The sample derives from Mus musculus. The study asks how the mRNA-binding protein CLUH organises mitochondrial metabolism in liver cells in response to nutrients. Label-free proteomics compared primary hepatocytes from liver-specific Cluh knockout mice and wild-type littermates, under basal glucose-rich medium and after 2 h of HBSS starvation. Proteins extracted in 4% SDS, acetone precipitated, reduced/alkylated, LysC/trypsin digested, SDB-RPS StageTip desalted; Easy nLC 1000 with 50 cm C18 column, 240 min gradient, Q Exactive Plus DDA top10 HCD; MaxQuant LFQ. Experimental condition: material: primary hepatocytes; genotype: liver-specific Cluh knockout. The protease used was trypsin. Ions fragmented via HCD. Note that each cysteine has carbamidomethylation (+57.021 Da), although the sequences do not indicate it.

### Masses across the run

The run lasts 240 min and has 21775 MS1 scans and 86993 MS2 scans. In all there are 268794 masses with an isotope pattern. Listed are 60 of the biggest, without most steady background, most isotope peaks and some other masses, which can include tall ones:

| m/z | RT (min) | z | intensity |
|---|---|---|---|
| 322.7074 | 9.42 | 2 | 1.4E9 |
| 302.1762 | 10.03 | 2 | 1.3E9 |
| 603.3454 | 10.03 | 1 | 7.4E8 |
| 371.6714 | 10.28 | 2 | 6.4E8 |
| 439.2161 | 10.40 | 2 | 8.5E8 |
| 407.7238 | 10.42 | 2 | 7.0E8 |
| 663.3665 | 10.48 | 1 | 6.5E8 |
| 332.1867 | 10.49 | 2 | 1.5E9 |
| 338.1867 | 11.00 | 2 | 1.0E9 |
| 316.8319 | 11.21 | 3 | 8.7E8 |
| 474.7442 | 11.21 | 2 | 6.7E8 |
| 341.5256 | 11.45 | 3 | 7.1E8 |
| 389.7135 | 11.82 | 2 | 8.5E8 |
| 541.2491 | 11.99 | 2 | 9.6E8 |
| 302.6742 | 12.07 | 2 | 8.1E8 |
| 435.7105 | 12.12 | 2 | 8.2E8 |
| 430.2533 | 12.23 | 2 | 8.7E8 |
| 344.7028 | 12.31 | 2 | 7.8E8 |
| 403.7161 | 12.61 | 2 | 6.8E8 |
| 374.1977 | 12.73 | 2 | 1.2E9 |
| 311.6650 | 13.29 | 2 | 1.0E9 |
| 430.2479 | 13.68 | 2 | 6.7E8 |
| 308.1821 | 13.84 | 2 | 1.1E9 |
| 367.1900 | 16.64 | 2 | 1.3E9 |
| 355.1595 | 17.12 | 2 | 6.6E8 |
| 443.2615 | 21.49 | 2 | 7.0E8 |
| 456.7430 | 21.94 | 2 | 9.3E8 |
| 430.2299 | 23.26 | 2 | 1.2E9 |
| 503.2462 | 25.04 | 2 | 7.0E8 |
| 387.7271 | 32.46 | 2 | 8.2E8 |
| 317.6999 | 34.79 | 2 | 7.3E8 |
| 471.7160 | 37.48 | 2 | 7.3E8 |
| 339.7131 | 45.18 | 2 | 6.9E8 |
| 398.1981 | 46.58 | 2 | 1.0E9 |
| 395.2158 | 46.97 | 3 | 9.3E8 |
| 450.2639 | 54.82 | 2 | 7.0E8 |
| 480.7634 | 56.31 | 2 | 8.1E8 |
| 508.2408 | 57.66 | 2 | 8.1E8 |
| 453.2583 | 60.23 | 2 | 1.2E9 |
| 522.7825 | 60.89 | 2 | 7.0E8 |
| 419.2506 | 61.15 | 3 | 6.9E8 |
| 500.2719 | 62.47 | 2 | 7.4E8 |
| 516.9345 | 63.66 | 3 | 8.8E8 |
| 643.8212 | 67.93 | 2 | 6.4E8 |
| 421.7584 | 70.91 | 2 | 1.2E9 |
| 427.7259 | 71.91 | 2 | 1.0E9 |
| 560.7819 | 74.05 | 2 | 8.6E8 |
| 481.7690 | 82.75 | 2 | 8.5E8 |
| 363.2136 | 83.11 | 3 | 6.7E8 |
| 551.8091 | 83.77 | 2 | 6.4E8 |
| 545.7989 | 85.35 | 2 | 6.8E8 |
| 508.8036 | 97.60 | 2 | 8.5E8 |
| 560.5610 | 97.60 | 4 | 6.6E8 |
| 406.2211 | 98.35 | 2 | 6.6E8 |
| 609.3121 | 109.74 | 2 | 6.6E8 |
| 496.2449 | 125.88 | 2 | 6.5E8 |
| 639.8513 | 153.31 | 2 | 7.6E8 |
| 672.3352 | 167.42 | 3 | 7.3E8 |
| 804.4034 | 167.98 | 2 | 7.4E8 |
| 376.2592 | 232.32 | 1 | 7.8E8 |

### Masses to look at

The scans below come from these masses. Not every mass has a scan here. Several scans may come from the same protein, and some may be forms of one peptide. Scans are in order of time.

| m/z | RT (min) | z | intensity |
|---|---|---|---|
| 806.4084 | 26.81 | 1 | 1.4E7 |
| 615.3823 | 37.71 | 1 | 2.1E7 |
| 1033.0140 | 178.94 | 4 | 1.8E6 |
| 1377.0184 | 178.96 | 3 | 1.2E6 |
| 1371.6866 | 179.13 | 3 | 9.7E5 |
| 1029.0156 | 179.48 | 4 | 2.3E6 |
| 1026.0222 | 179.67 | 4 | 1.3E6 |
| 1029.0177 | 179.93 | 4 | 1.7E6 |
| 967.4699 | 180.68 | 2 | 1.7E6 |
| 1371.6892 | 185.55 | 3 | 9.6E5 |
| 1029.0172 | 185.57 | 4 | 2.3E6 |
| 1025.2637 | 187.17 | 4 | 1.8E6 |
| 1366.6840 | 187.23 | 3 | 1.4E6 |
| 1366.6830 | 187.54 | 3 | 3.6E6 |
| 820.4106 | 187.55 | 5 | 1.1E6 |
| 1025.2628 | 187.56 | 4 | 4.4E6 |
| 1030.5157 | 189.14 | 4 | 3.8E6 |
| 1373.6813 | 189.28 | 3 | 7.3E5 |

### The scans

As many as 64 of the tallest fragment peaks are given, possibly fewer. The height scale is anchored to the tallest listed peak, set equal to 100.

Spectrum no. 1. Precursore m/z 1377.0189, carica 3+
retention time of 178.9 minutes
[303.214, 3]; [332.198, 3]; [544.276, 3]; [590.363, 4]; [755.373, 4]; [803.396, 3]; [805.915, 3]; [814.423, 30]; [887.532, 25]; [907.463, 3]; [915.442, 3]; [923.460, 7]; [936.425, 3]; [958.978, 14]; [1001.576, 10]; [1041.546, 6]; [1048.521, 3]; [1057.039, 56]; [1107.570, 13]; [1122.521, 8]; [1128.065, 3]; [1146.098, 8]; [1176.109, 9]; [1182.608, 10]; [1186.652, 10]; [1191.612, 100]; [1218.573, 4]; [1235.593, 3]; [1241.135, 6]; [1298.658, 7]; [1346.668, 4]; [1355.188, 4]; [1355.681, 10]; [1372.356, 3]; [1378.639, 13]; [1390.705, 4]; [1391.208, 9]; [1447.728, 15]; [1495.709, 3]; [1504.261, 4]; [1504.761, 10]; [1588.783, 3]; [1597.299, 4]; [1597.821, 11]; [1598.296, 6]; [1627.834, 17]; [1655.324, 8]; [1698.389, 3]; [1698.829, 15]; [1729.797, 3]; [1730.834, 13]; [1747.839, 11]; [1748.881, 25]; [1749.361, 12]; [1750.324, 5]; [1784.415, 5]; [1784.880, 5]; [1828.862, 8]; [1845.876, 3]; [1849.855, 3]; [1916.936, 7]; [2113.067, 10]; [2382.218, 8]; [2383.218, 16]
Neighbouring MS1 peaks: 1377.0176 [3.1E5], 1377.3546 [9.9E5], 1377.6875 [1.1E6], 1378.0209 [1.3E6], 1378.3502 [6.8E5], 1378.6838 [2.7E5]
Rank 1: LFATEATSDWLNANNVPATPVAW[+31.9898]PSQEGQNPSLSSIRK, high, 90%
Source protein: Carbamoyl-phosphate synthase [ammonia], mitochondrial (Cps1, Q8C196)
Peak identities:
y22^2	1191.612
y19^2	1057.039
y15^2	814.423
y8	887.532
y32^2	1748.881
y15	1627.834
y22 isotope	2383.218
y27^2	1447.728
y17^2	958.978
y20^2	1107.570
b16-NH3	1730.834
b16	1747.839
y19	2113.067
y28^2 isotope	1504.761
y9	1001.576
y11	1186.652
y22-H2O^2	1182.608
y25^2 isotope	1355.681
y26^2 isotope	1391.208
y22	2382.218
b10	1122.521
y16-NH3	1828.862
y17	1916.936
y16^2	923.460
y12-NH3	1298.658
y23^2	1241.135
y26^2	1390.705
y29^2	1597.299
y5	590.363
y25^2	1355.188
y28^2	1504.261
y25-NH3^2	1346.668
y16	1845.876
y19-NH3^2	1048.521
b8-H2O	803.396
b3	332.198
b5-H2O	544.276
b9	936.425
b11	1235.593
b16-H2O	1729.797
y29-NH3^2	1588.783
y2	303.214
y15-NH3^2	805.915

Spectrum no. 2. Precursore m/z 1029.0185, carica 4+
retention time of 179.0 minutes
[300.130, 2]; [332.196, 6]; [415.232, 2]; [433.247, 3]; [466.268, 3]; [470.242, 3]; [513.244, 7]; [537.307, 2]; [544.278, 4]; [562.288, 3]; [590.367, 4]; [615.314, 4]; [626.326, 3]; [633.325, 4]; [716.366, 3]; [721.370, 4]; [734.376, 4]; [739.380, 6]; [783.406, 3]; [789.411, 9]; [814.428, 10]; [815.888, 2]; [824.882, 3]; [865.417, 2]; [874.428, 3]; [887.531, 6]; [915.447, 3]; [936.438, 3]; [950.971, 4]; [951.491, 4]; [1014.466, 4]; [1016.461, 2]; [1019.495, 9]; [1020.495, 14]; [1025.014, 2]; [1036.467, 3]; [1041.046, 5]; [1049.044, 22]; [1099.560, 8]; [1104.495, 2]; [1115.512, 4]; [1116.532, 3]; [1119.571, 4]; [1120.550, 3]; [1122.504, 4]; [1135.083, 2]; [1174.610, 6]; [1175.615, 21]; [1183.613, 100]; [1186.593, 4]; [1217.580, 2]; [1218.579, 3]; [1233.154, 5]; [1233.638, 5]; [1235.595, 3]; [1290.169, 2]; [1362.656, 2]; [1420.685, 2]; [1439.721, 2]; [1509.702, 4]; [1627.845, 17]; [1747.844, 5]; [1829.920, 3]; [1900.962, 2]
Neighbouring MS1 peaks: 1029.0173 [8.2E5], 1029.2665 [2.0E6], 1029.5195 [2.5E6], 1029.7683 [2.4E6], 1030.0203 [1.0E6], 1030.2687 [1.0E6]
Relative to scan 1, the neutral mass is about 15.99 Da lighter. Recurring here: that scan's b9, b10, b11, b16, y5, y8, y15 and y15^2. Moved by the same mass, divided by the ion's charge: that scan's y16 to 1829.920, y17 to 1900.962, y17^2 to 950.971, y19^2 to 1049.044, y20^2 to 1099.560.
Rank 1: LFATEATSDWLNANNVPATPVAW[+15.9949]PSQEGQNPSLSSIRK, high, 90%
Source protein: Carbamoyl-phosphate synthase [ammonia], mitochondrial (Cps1, Q8C196)
Peak identities:
y22^2	1183.613
y19^2	1049.044
y15	1627.845
y15^2	814.428
y22^3	789.411
y20^2	1099.560
y8	887.531
b3	332.196
y22-H2O^2	1174.610
y23^2	1233.154
b16	1747.844
b10	1122.504
b6	633.325
b5-H2O	544.278
y5	590.367
y17^2	950.971
b6-H2O	615.314
b7	734.376
b7-H2O	716.366
b11	1235.595
b4	433.247
b5	562.288
internal-PVAW[+15.9949]	470.242
internal-PATPV	466.268
b11-H2O isotope	1218.579
y16	1829.920
b9	936.438
internal-NAN	300.130
b10-H2O	1104.495
y24^2	1290.169
y21^2	1135.083
b13	1420.685
y17	1900.962
b11-H2O	1217.580
internal-PATPVA	537.307
y27^2	1439.721
b4-H2O	415.232

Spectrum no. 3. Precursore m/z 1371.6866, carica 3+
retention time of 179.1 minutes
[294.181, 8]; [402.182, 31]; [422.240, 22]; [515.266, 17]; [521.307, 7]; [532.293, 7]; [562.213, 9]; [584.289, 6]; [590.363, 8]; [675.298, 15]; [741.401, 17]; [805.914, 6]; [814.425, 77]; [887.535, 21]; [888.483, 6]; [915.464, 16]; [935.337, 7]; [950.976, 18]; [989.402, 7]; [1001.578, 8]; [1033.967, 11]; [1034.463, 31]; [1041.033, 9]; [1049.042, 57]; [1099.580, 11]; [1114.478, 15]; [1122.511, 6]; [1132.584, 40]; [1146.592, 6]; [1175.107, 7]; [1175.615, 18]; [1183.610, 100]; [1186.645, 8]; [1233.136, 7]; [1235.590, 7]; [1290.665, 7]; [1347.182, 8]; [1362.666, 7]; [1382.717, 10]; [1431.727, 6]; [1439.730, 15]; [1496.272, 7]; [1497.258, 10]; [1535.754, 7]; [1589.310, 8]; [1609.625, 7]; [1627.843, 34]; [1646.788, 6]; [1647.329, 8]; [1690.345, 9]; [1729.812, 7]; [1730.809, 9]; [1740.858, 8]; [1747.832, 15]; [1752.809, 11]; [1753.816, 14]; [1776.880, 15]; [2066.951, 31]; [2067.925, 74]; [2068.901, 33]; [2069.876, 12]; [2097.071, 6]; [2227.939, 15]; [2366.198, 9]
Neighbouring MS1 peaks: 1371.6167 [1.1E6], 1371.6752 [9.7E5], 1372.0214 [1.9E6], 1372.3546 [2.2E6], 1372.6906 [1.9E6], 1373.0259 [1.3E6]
Rank 1: LFATEATSDWLNANNVPATPVAW[+15.9949]PSQEGQNPSLSSIRK, low, 40%; or another sequence or form, low, 60%
Source protein: Carbamoyl-phosphate synthase [ammonia], mitochondrial (Cps1, Q8C196), if the peptide is right
Peak identities:
y22^2	1183.610
y15^2	814.425
y19^2	1049.042
y15	1627.843
y8	887.535
y22-NH3^2 isotope	1175.615
y17^2	950.976
y16^2	915.464
b16	1747.832
y27^2	1439.730
y20^2	1099.580
y26^2	1382.717
y22	2366.198
b16-NH3	1730.809
y31^2	1690.345
y25^2	1347.182
y5	590.363
y29^2	1589.310
y9	1001.578
y11	1186.645
y32^2	1740.858
b16-H2O	1729.812
y22-NH3^2	1175.107
b11	1235.590
y23^2	1233.136
y28^2	1496.272
y19	2097.071
b10	1122.511
y15-NH3^2	805.914

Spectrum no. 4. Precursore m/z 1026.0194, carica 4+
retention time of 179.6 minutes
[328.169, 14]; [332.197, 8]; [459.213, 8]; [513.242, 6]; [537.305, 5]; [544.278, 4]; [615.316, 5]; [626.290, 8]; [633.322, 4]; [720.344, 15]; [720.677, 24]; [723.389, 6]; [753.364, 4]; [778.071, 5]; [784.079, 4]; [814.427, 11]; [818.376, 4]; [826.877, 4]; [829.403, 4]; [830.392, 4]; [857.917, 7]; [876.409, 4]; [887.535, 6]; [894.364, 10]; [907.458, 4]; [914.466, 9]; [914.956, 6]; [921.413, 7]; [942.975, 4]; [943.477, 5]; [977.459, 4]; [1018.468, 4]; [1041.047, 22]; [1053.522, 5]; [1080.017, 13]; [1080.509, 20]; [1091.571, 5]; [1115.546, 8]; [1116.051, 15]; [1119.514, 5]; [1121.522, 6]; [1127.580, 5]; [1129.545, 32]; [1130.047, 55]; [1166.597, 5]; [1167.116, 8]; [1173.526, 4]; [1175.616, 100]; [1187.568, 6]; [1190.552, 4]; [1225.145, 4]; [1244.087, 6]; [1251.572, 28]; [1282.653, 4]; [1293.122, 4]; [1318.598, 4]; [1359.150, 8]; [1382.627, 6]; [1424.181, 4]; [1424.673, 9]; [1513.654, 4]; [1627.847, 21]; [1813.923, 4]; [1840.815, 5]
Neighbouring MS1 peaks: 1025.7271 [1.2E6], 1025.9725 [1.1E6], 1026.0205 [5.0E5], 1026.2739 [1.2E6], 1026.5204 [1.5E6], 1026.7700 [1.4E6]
Rank 1: LFATEATSDW[+3.9949]LNANNVPATPVAWPSQEGQNPSLSSIRK, very low, 35%; or another sequence or form, moderate, 65%
Source protein: Carbamoyl-phosphate synthase [ammonia], mitochondrial (Cps1, Q8C196), if the peptide is right
Peak identities:
y22^2	1175.616
y19^2	1041.047
y15	1627.847
y15^2	814.427
b13	1424.673
b3	332.197
y8	887.535
y17^2 isotope	943.477
y20^2	1091.571
internal-PATPVA	537.305
y22-H2O^2	1166.597
b6-H2O	615.316
y16	1813.923
y16^2	907.458
y22^3	784.079
b6	633.322
y23^2	1225.145
y17^2	942.975
b5-H2O	544.278

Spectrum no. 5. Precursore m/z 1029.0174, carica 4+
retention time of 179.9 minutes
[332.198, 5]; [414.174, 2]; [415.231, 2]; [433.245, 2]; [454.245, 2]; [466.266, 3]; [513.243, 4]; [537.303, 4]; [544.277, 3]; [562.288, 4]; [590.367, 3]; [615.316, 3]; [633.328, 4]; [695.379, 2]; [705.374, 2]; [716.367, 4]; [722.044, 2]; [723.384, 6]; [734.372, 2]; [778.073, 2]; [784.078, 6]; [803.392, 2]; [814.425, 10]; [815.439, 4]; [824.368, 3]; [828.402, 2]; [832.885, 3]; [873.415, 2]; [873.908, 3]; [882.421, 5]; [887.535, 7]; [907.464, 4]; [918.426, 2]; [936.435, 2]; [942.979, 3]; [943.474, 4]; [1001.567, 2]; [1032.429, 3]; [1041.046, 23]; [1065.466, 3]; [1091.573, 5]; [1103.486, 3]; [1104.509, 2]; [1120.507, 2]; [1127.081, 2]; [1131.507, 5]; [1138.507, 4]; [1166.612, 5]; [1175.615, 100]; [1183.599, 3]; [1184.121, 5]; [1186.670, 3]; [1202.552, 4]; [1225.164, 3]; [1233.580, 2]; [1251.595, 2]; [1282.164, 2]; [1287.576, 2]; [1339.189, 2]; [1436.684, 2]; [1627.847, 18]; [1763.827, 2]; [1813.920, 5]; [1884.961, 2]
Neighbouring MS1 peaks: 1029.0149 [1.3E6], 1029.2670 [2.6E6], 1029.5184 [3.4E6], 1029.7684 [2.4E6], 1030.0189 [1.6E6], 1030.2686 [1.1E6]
Same precursor as scan 2. A modification may sit on another residue here, which would move the fragments between the two sites. Shared peaks include that scan's b5, b6, b7, b9, y5, y8, y15 and y15^2.
Rank 1: LFATEATSDW[+15.9949]LNANNVPATPVAWPSQEGQNPSLSSIRK, high, 90%
Source protein: Carbamoyl-phosphate synthase [ammonia], mitochondrial (Cps1, Q8C196)
Peak identities:
y22^2	1175.615
y19^2	1041.046
y15	1627.847
y15^2	814.425
y8	887.535
y22^3	784.078
y20^2	1091.573
y22-H2O^2	1166.612
b3	332.198
y16	1813.920
y16^2	907.464
internal-PATPVA	537.303
y17^2 isotope	943.474
b5	562.288
b6	633.328
b7-H2O	716.367
b10	1138.507
b5-H2O	544.277
b6-H2O	615.316
y11	1186.670
y17^2	942.979
y23^2	1225.164
y5	590.367
internal-PATPV	466.266
b9	936.435
y17	1884.961
b11	1251.595
internal-PVAW	454.245
b16	1763.827
y24^2	1282.164
b4	433.245
b13	1436.684
b4-H2O	415.231
b11-H2O	1233.580
b9-H2O	918.426
y25^2	1339.189
b7	734.372
b10-H2O	1120.507
y9	1001.567
internal-NANN	414.174
b8-H2O	803.392
y21^2	1127.081

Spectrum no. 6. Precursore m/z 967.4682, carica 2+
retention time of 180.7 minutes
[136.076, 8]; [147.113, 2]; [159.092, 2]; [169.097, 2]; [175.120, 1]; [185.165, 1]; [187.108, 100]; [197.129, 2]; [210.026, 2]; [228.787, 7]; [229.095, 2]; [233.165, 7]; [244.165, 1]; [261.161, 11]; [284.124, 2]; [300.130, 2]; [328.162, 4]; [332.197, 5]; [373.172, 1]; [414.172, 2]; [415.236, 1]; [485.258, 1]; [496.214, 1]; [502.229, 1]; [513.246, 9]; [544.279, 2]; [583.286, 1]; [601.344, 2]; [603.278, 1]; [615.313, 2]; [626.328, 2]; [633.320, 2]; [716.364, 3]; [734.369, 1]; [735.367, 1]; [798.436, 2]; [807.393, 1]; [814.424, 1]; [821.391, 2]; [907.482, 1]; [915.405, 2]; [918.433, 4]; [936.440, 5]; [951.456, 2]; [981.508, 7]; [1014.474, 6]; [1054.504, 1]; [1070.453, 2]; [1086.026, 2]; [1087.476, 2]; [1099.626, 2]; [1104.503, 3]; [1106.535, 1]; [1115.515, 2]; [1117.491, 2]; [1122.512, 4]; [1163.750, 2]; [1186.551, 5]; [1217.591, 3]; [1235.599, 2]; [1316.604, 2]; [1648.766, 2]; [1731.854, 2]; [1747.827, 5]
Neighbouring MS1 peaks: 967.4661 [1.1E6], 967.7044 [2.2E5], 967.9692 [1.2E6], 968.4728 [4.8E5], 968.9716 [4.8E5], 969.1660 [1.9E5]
Relative to scan 5, this peptide measures about 2179.12 Da lighter. The peaks in common include that scan's b3, b6, b7 and b9.
Rank 1: LFATEATSDWLNANNVPA, very high, 99%
Source protein: Carbamoyl-phosphate synthase [ammonia], mitochondrial (Cps1, Q8C196)
Peak identities:
y2	187.108
b2	261.161
a2	233.165
b3	332.197
b9	936.440
b16	1747.827
b10	1122.512
b9-H2O	918.433
internal-NNV	328.162
b10-H2O	1104.503
b7-H2O	716.364
b11-H2O	1217.591
b6-H2O	615.313
internal-NANN	414.172
b11	1235.599
b5-H2O	544.279
b6	633.320
internal-VP	197.129
internal-NAN	300.130
b15	1648.766
y2-H2O	169.097
imm(W)	159.092
internal-NN	229.095
internal-SDWL	502.229
internal-ATEA	373.172
b7	734.369
b4-H2O	415.236

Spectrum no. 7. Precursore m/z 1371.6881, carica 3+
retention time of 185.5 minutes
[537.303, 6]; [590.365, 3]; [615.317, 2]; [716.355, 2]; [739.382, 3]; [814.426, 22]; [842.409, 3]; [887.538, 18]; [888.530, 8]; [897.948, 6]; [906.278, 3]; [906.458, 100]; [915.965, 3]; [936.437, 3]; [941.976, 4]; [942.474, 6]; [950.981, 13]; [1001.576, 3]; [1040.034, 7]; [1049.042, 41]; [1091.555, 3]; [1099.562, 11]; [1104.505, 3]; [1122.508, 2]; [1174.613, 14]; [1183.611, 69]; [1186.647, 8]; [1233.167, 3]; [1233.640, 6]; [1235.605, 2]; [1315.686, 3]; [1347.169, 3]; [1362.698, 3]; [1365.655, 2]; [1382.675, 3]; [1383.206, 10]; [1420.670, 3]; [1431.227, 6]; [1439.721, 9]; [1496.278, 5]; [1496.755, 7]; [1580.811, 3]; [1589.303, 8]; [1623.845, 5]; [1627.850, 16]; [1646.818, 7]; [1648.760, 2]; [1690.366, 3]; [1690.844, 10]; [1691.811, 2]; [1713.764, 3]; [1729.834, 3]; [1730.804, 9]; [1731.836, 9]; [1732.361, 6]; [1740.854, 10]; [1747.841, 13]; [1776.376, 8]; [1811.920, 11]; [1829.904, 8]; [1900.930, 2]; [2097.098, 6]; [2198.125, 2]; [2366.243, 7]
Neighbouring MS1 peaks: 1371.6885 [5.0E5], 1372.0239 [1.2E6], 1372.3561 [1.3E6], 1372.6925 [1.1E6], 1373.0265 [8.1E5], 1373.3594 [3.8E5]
The same neutral mass as scan 5, at another charge, but 6 min later. A modification may sit on another residue here, which would move the fragments between the two sites. The peaks in common include scan 5's b9, y5, y8, y9, y11, y15 and y15^2.
Rank 1: LFATEATSDWLNANNVPATPVAW[+15.9949]PSQEGQNPSLSSIRK, high, 90%
Source protein: Carbamoyl-phosphate synthase [ammonia], mitochondrial (Cps1, Q8C196)
Peak identities:
y16-H2O^2	906.458
y22^2	1183.611
y19^2	1049.042
y15^2	814.426
y8	887.538
y15	1627.850
y22-H2O^2	1174.613
b16	1747.841
y17^2	950.981
y20^2	1099.562
y16-H2O	1811.920
y32^2	1740.854
y32-H2O^2	1731.836
y27^2	1439.721
b16-NH3	1730.804
y33^2	1776.376
y11	1186.647
y29^2	1589.303
y16	1829.904
y22	2366.243
y19-H2O^2	1040.034
y30^2	1646.818
y17-NH3^2	942.474
y27-NH3^2	1431.227
internal-PATPVA	537.303
y19	2097.098
y32-NH3^2	1732.361
y28^2	1496.278
y17-H2O^2	941.976
b10-H2O	1104.505
y9	1001.576
y29-NH3^2	1580.811
b16-H2O	1729.834
y5	590.365
y31^2	1690.366
b13	1420.670
y25^2	1347.169
y12	1315.686
b9	936.437
y23^2	1233.167
b11	1235.605
b10	1122.508
b6-H2O	615.317
b15	1648.760
y17	1900.930
parent-H2O^3	1365.655
b7-H2O	716.355
y20	2198.125

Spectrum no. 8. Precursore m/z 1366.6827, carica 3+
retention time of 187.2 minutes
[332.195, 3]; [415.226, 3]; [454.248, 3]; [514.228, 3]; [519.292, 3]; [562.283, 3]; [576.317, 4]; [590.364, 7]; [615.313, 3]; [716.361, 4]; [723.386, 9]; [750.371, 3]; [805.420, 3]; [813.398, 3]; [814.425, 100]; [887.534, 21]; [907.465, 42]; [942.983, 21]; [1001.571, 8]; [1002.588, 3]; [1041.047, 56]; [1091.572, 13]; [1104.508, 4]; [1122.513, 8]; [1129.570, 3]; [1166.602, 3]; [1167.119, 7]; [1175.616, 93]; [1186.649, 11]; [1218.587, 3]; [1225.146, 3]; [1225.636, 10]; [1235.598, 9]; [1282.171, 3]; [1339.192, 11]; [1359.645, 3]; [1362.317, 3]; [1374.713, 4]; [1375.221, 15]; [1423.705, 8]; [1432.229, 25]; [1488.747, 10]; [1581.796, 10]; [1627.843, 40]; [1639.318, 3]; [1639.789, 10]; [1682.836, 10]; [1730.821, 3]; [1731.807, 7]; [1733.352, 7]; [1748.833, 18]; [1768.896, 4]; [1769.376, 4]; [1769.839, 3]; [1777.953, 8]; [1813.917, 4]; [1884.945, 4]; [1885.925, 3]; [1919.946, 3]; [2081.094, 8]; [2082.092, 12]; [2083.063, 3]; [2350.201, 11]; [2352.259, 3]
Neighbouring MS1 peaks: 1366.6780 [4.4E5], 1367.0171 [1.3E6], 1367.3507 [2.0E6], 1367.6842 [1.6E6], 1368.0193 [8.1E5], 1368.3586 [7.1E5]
Against scan 5, this peptide measures about 15.01 Da lighter. The peaks in common include that scan's y17, y17^2, y19^2, y20^2, y22^2, y23^2, y24^2 and y25^2. Moved by the same mass: that scan's b16 to 1748.833.
Rank 1: LFATEATSDWLN[+0.9840]ANNVPATPVAWPSQEGQNPSLSSIRK, high, 90%; or LFATEATSDWLNAN[+0.9840]NVPATPVAWPSQEGQNPSLSSIRK, very low, 5%
Source protein: Carbamoyl-phosphate synthase [ammonia], mitochondrial (Cps1, Q8C196)
Peak identities (first sequence):
y15^2	814.425
y22^2	1175.616
y19^2	1041.047
y16^2	907.465
y15	1627.843
y27^2	1432.229
y8	887.534
y17^2	942.983
b16	1748.833
y20^2	1091.572
y19 isotope	2082.092
y25^2	1339.192
y11	1186.649
y22	2350.201
y31^2	1682.836
y28^2	1488.747
y29^2	1581.796
b11	1235.598
y27-NH3^2	1423.705
y9	1001.571
b10	1122.513
y19	2081.094
y5	590.364
b16-NH3	1731.807
y22-NH3^2	1167.119
y32^2	1733.352
y33^2	1768.896
b7-H2O	716.361
b10-H2O	1104.508
y26^2	1374.713
y16	1813.917
y17	1884.945
b16-H2O	1730.821
y15-H2O^2	805.420
y24^2	1282.171
b6-H2O	615.313
y22-H2O^2	1166.602
internal-PVAW	454.248
b3	332.195
b5	562.283
y30^2	1639.318
y23^2	1225.146

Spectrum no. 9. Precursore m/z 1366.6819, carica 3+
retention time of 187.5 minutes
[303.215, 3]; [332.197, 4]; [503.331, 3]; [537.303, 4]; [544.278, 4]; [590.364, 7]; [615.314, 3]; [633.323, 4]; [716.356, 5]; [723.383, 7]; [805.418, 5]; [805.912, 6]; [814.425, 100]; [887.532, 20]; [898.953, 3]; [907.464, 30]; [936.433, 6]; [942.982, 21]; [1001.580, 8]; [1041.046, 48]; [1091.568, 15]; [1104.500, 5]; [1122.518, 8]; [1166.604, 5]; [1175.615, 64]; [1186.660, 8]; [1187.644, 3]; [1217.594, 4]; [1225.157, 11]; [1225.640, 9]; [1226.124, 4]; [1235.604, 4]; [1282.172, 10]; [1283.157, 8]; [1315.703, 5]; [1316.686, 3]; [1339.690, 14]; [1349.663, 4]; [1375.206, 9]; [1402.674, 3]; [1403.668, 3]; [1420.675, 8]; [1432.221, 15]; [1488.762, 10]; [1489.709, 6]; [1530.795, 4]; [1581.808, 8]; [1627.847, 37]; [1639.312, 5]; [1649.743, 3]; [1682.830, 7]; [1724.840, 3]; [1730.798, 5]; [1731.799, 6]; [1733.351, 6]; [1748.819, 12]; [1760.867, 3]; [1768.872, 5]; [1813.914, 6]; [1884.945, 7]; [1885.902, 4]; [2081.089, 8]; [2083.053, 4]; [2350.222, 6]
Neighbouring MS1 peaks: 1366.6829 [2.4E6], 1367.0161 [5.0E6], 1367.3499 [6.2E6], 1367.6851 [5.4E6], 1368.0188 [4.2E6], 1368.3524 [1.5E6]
Same precursor as scan 8 and at about the same time. A modification may sit on another residue here, which would move the fragments between the two sites. Shared peaks include scan 8's y24^2, y27^2, y28^2, y29^2, y30^2, y31^2, y32^2 and y33^2.
Rank 1: LFATEATSDWLNAN[+0.9840]NVPATPVAWPSQEGQNPSLSSIRK, high, 85%; or LFATEATSDWLNANN[+0.9840]VPATPVAWPSQEGQNPSLSSIRK, very low, 15%
Source protein: Carbamoyl-phosphate synthase [ammonia], mitochondrial (Cps1, Q8C196)
Peak identities (first sequence):
y15^2	814.425
y22^2	1175.615
y19^2	1041.046
y15	1627.847
y16^2	907.464
y17^2	942.982
y8	887.532
y20^2	1091.568
y27^2	1432.221
y25^2	1339.690
b16	1748.819
y23^2	1225.157
y24^2	1282.172
y28^2	1488.762
y26^2	1375.206
y19	2081.089
y11	1186.660
b13	1420.675
y9	1001.580
b10	1122.518
y29^2	1581.808
y5	590.364
y31^2	1682.830
y17	1884.945
y16	1813.914
y15-NH3^2	805.912
y32^2	1733.351
y22	2350.222
b9	936.433
b16-NH3	1731.799
y12	1315.703
b10-H2O	1104.500
b7-H2O	716.356
y30^2	1639.312
y33^2	1768.872
y15-H2O^2	805.418
y22-H2O^2	1166.604
b16-H2O	1730.798
b5-H2O	544.278
b11-H2O	1217.594
b11	1235.604
internal-PATPVA	537.303
b3	332.197
y14	1530.795
b6	633.323
b13-NH3	1403.668
y16-NH3^2	898.953
y2	303.215
b13-H2O	1402.674
b6-H2O	615.314
y4	503.331
b15	1649.743
y32-NH3^2	1724.840

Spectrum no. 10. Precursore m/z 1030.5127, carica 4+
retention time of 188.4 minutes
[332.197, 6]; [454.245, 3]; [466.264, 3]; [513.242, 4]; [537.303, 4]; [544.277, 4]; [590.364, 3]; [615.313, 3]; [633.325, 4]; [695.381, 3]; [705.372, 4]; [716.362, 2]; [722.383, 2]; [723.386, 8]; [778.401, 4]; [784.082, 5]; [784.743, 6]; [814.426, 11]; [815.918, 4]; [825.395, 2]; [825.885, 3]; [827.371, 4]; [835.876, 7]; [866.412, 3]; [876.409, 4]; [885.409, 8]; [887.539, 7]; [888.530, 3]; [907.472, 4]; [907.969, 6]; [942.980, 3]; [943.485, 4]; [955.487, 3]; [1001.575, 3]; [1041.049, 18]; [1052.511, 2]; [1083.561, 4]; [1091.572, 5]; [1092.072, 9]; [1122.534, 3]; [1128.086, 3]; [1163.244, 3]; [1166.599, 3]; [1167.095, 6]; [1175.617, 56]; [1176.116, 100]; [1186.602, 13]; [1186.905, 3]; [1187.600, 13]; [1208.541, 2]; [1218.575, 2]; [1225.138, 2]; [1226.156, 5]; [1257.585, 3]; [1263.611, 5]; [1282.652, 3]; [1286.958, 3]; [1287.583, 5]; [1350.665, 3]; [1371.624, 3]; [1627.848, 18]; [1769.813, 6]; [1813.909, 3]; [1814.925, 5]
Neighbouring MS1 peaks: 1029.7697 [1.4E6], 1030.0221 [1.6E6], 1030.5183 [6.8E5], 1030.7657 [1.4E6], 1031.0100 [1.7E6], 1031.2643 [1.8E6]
Rank 1: LFATEATSDWLNANNVPATPVAWPSQEGQNPSLSSIRK with a sodium ion in place of a proton (+21.982 Da) (unlocalised), low, 40%; or another sequence or form, low, 60%
Source protein: Carbamoyl-phosphate synthase [ammonia], mitochondrial (Cps1, Q8C196), if the peptide is right
Peak identities:
y22^2 isotope	1176.116
y22^2	1175.617
y19^2	1041.049
y15	1627.848
y33^3	1186.602
y15^2	814.426
y20^2 isotope	1092.072
y8	887.539
b16	1769.813
y16^2 isotope	907.969
y22-NH3^2	1167.095
b3	332.197
y16 isotope	1814.925
y20^2	1091.572
y22^3	784.082
b5-H2O	544.277
internal-PATPVA	537.303
y16^2	907.472
b6	633.325
y17^2 isotope	943.485
y9	1001.575
y16	1813.909
y36^3	1286.958
y22-H2O^2	1166.599
internal-PATPV	466.264
internal-PVAW	454.245
b6-H2O	615.313
b11	1257.585
y17^2	942.980
y5	590.364
b12	1371.624
b7-H2O	716.362
y23^2	1225.138
y13^2	722.383

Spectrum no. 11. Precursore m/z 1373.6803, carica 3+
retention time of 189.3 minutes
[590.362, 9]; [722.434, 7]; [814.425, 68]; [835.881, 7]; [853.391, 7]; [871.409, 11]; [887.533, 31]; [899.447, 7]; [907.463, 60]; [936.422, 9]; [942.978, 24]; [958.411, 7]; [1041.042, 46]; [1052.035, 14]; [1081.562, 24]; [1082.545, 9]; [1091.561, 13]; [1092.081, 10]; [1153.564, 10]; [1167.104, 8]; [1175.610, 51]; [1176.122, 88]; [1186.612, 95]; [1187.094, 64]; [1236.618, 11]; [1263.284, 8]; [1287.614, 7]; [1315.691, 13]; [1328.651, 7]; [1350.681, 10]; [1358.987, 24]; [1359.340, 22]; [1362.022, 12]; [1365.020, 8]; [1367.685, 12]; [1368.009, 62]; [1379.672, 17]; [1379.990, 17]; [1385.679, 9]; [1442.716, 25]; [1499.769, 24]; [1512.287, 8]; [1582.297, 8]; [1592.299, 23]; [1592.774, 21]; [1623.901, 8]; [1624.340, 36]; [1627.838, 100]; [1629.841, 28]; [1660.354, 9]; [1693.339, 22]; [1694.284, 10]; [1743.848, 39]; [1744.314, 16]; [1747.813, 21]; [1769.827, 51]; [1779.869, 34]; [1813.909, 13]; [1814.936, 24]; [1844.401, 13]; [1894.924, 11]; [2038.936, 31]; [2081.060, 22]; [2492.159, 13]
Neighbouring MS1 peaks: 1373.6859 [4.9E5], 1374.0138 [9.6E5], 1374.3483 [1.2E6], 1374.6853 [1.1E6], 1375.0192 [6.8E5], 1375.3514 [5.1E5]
Rank 1: no reliable match

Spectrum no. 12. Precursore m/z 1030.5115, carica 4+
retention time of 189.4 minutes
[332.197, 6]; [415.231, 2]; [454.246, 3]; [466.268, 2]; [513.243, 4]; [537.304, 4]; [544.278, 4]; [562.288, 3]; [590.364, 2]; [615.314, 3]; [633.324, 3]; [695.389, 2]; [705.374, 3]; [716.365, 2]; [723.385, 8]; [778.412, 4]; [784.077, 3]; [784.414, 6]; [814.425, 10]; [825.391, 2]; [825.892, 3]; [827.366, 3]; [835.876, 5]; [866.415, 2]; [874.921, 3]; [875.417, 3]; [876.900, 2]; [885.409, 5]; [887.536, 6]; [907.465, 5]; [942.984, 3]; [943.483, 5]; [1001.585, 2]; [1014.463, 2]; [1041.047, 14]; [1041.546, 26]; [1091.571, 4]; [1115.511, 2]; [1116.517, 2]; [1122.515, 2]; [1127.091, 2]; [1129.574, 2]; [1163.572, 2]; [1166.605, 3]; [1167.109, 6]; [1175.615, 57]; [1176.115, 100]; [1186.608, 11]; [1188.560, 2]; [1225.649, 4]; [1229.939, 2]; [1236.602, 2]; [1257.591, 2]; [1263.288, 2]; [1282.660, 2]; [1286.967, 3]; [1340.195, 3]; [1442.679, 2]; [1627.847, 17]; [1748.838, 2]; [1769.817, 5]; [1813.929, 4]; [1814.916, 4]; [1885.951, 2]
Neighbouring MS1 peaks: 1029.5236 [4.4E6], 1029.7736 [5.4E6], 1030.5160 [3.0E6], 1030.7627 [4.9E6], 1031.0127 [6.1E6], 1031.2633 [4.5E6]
Rank 1: LFATEATSDWLNANNVPATPVAWPSQEGQNPSLSSIRK with a sodium ion in place of a proton (+21.982 Da); the site is not settled, low, 40%; or another sequence or form, low, 60%
Source protein: Carbamoyl-phosphate synthase [ammonia], mitochondrial (Cps1, Q8C196), if the peptide is right
Peak identities:
y22^2 isotope	1176.115
y22^2	1175.615
y19^2 isotope	1041.546
y15	1627.847
y19^2	1041.047
y15^2	814.425
y22^3 isotope	784.414
y22-NH3^2	1167.109
y8	887.536
b3	332.197
b16	1769.817
y16^2	907.465
y17^2 isotope	943.483
y20^2	1091.571
internal-PATPVA	537.304
b5-H2O	544.278
y16	1813.929
y22^3	784.077
internal-PVAW	454.246
b5	562.288
y17^2	942.984
b6	633.324
b6-H2O	615.314
y36^3	1286.967
y22-H2O^2	1166.605
y5	590.364
b7-H2O	716.365
internal-PATPV	466.268
b11	1257.591
y21^2	1127.091
b13	1442.679
y9	1001.585
b4-H2O	415.231
y35^3	1263.288

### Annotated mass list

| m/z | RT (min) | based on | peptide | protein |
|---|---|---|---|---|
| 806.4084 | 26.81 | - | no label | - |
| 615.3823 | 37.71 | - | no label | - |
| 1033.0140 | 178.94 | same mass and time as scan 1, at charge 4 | LFATEATSDWLNANNVPATPVAW[+31.9898]PSQEGQNPSLSSIRK | Cps1 |
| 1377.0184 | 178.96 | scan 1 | LFATEATSDWLNANNVPATPVAW[+31.9898]PSQEGQNPSLSSIRK | Cps1 |
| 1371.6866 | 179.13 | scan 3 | LFATEATSDWLNANNVPATPVAW[+15.9949]PSQEGQNPSLSSIRK (only a guess) | Cps1, if the peptide is right |
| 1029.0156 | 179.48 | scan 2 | LFATEATSDWLNANNVPATPVAW[+15.9949]PSQEGQNPSLSSIRK | Cps1 |
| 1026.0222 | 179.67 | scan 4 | LFATEATSDW[+3.9949]LNANNVPATPVAWPSQEGQNPSLSSIRK (only a guess) | Cps1, if the peptide is right |
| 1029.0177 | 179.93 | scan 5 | LFATEATSDW[+15.9949]LNANNVPATPVAWPSQEGQNPSLSSIRK | Cps1 |
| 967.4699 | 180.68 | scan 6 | LFATEATSDWLNANNVPA | Cps1 |
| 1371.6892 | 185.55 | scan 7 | LFATEATSDWLNANNVPATPVAW[+15.9949]PSQEGQNPSLSSIRK | Cps1 |
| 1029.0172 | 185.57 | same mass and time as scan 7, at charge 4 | LFATEATSDWLNANNVPATPVAW[+15.9949]PSQEGQNPSLSSIRK | Cps1 |
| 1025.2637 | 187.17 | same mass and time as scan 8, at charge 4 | LFATEATSDWLN[+0.9840]ANNVPATPVAWPSQEGQNPSLSSIRK (site uncertain) | Cps1 |
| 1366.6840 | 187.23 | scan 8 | LFATEATSDWLN[+0.9840]ANNVPATPVAWPSQEGQNPSLSSIRK (site uncertain) | Cps1 |
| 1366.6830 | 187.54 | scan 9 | LFATEATSDWLNAN[+0.9840]NVPATPVAWPSQEGQNPSLSSIRK (site uncertain) | Cps1 |
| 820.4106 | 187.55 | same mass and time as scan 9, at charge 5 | LFATEATSDWLNAN[+0.9840]NVPATPVAWPSQEGQNPSLSSIRK (site uncertain) | Cps1 |
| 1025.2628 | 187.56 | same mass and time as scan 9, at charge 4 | LFATEATSDWLNAN[+0.9840]NVPATPVAWPSQEGQNPSLSSIRK (site uncertain) | Cps1 |
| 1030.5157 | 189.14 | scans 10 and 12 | LFATEATSDWLNANNVPATPVAWPSQEGQNPSLSSIRK + a sodium ion in place of a proton (+21.982 Da) (site open) (only a guess) | Cps1, if the peptide is right |
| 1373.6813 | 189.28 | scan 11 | no label | - |

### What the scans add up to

- Scans 1, 2, 5, 6, 7, 8 and 9: 2 peptides of Carbamoyl-phosphate synthase [ammonia], mitochondrial (Cps1, Q8C196). These scans cover residues 1388-1425 of its 1500 residues. Scans 3, 4, 10 and 12 may belong here too.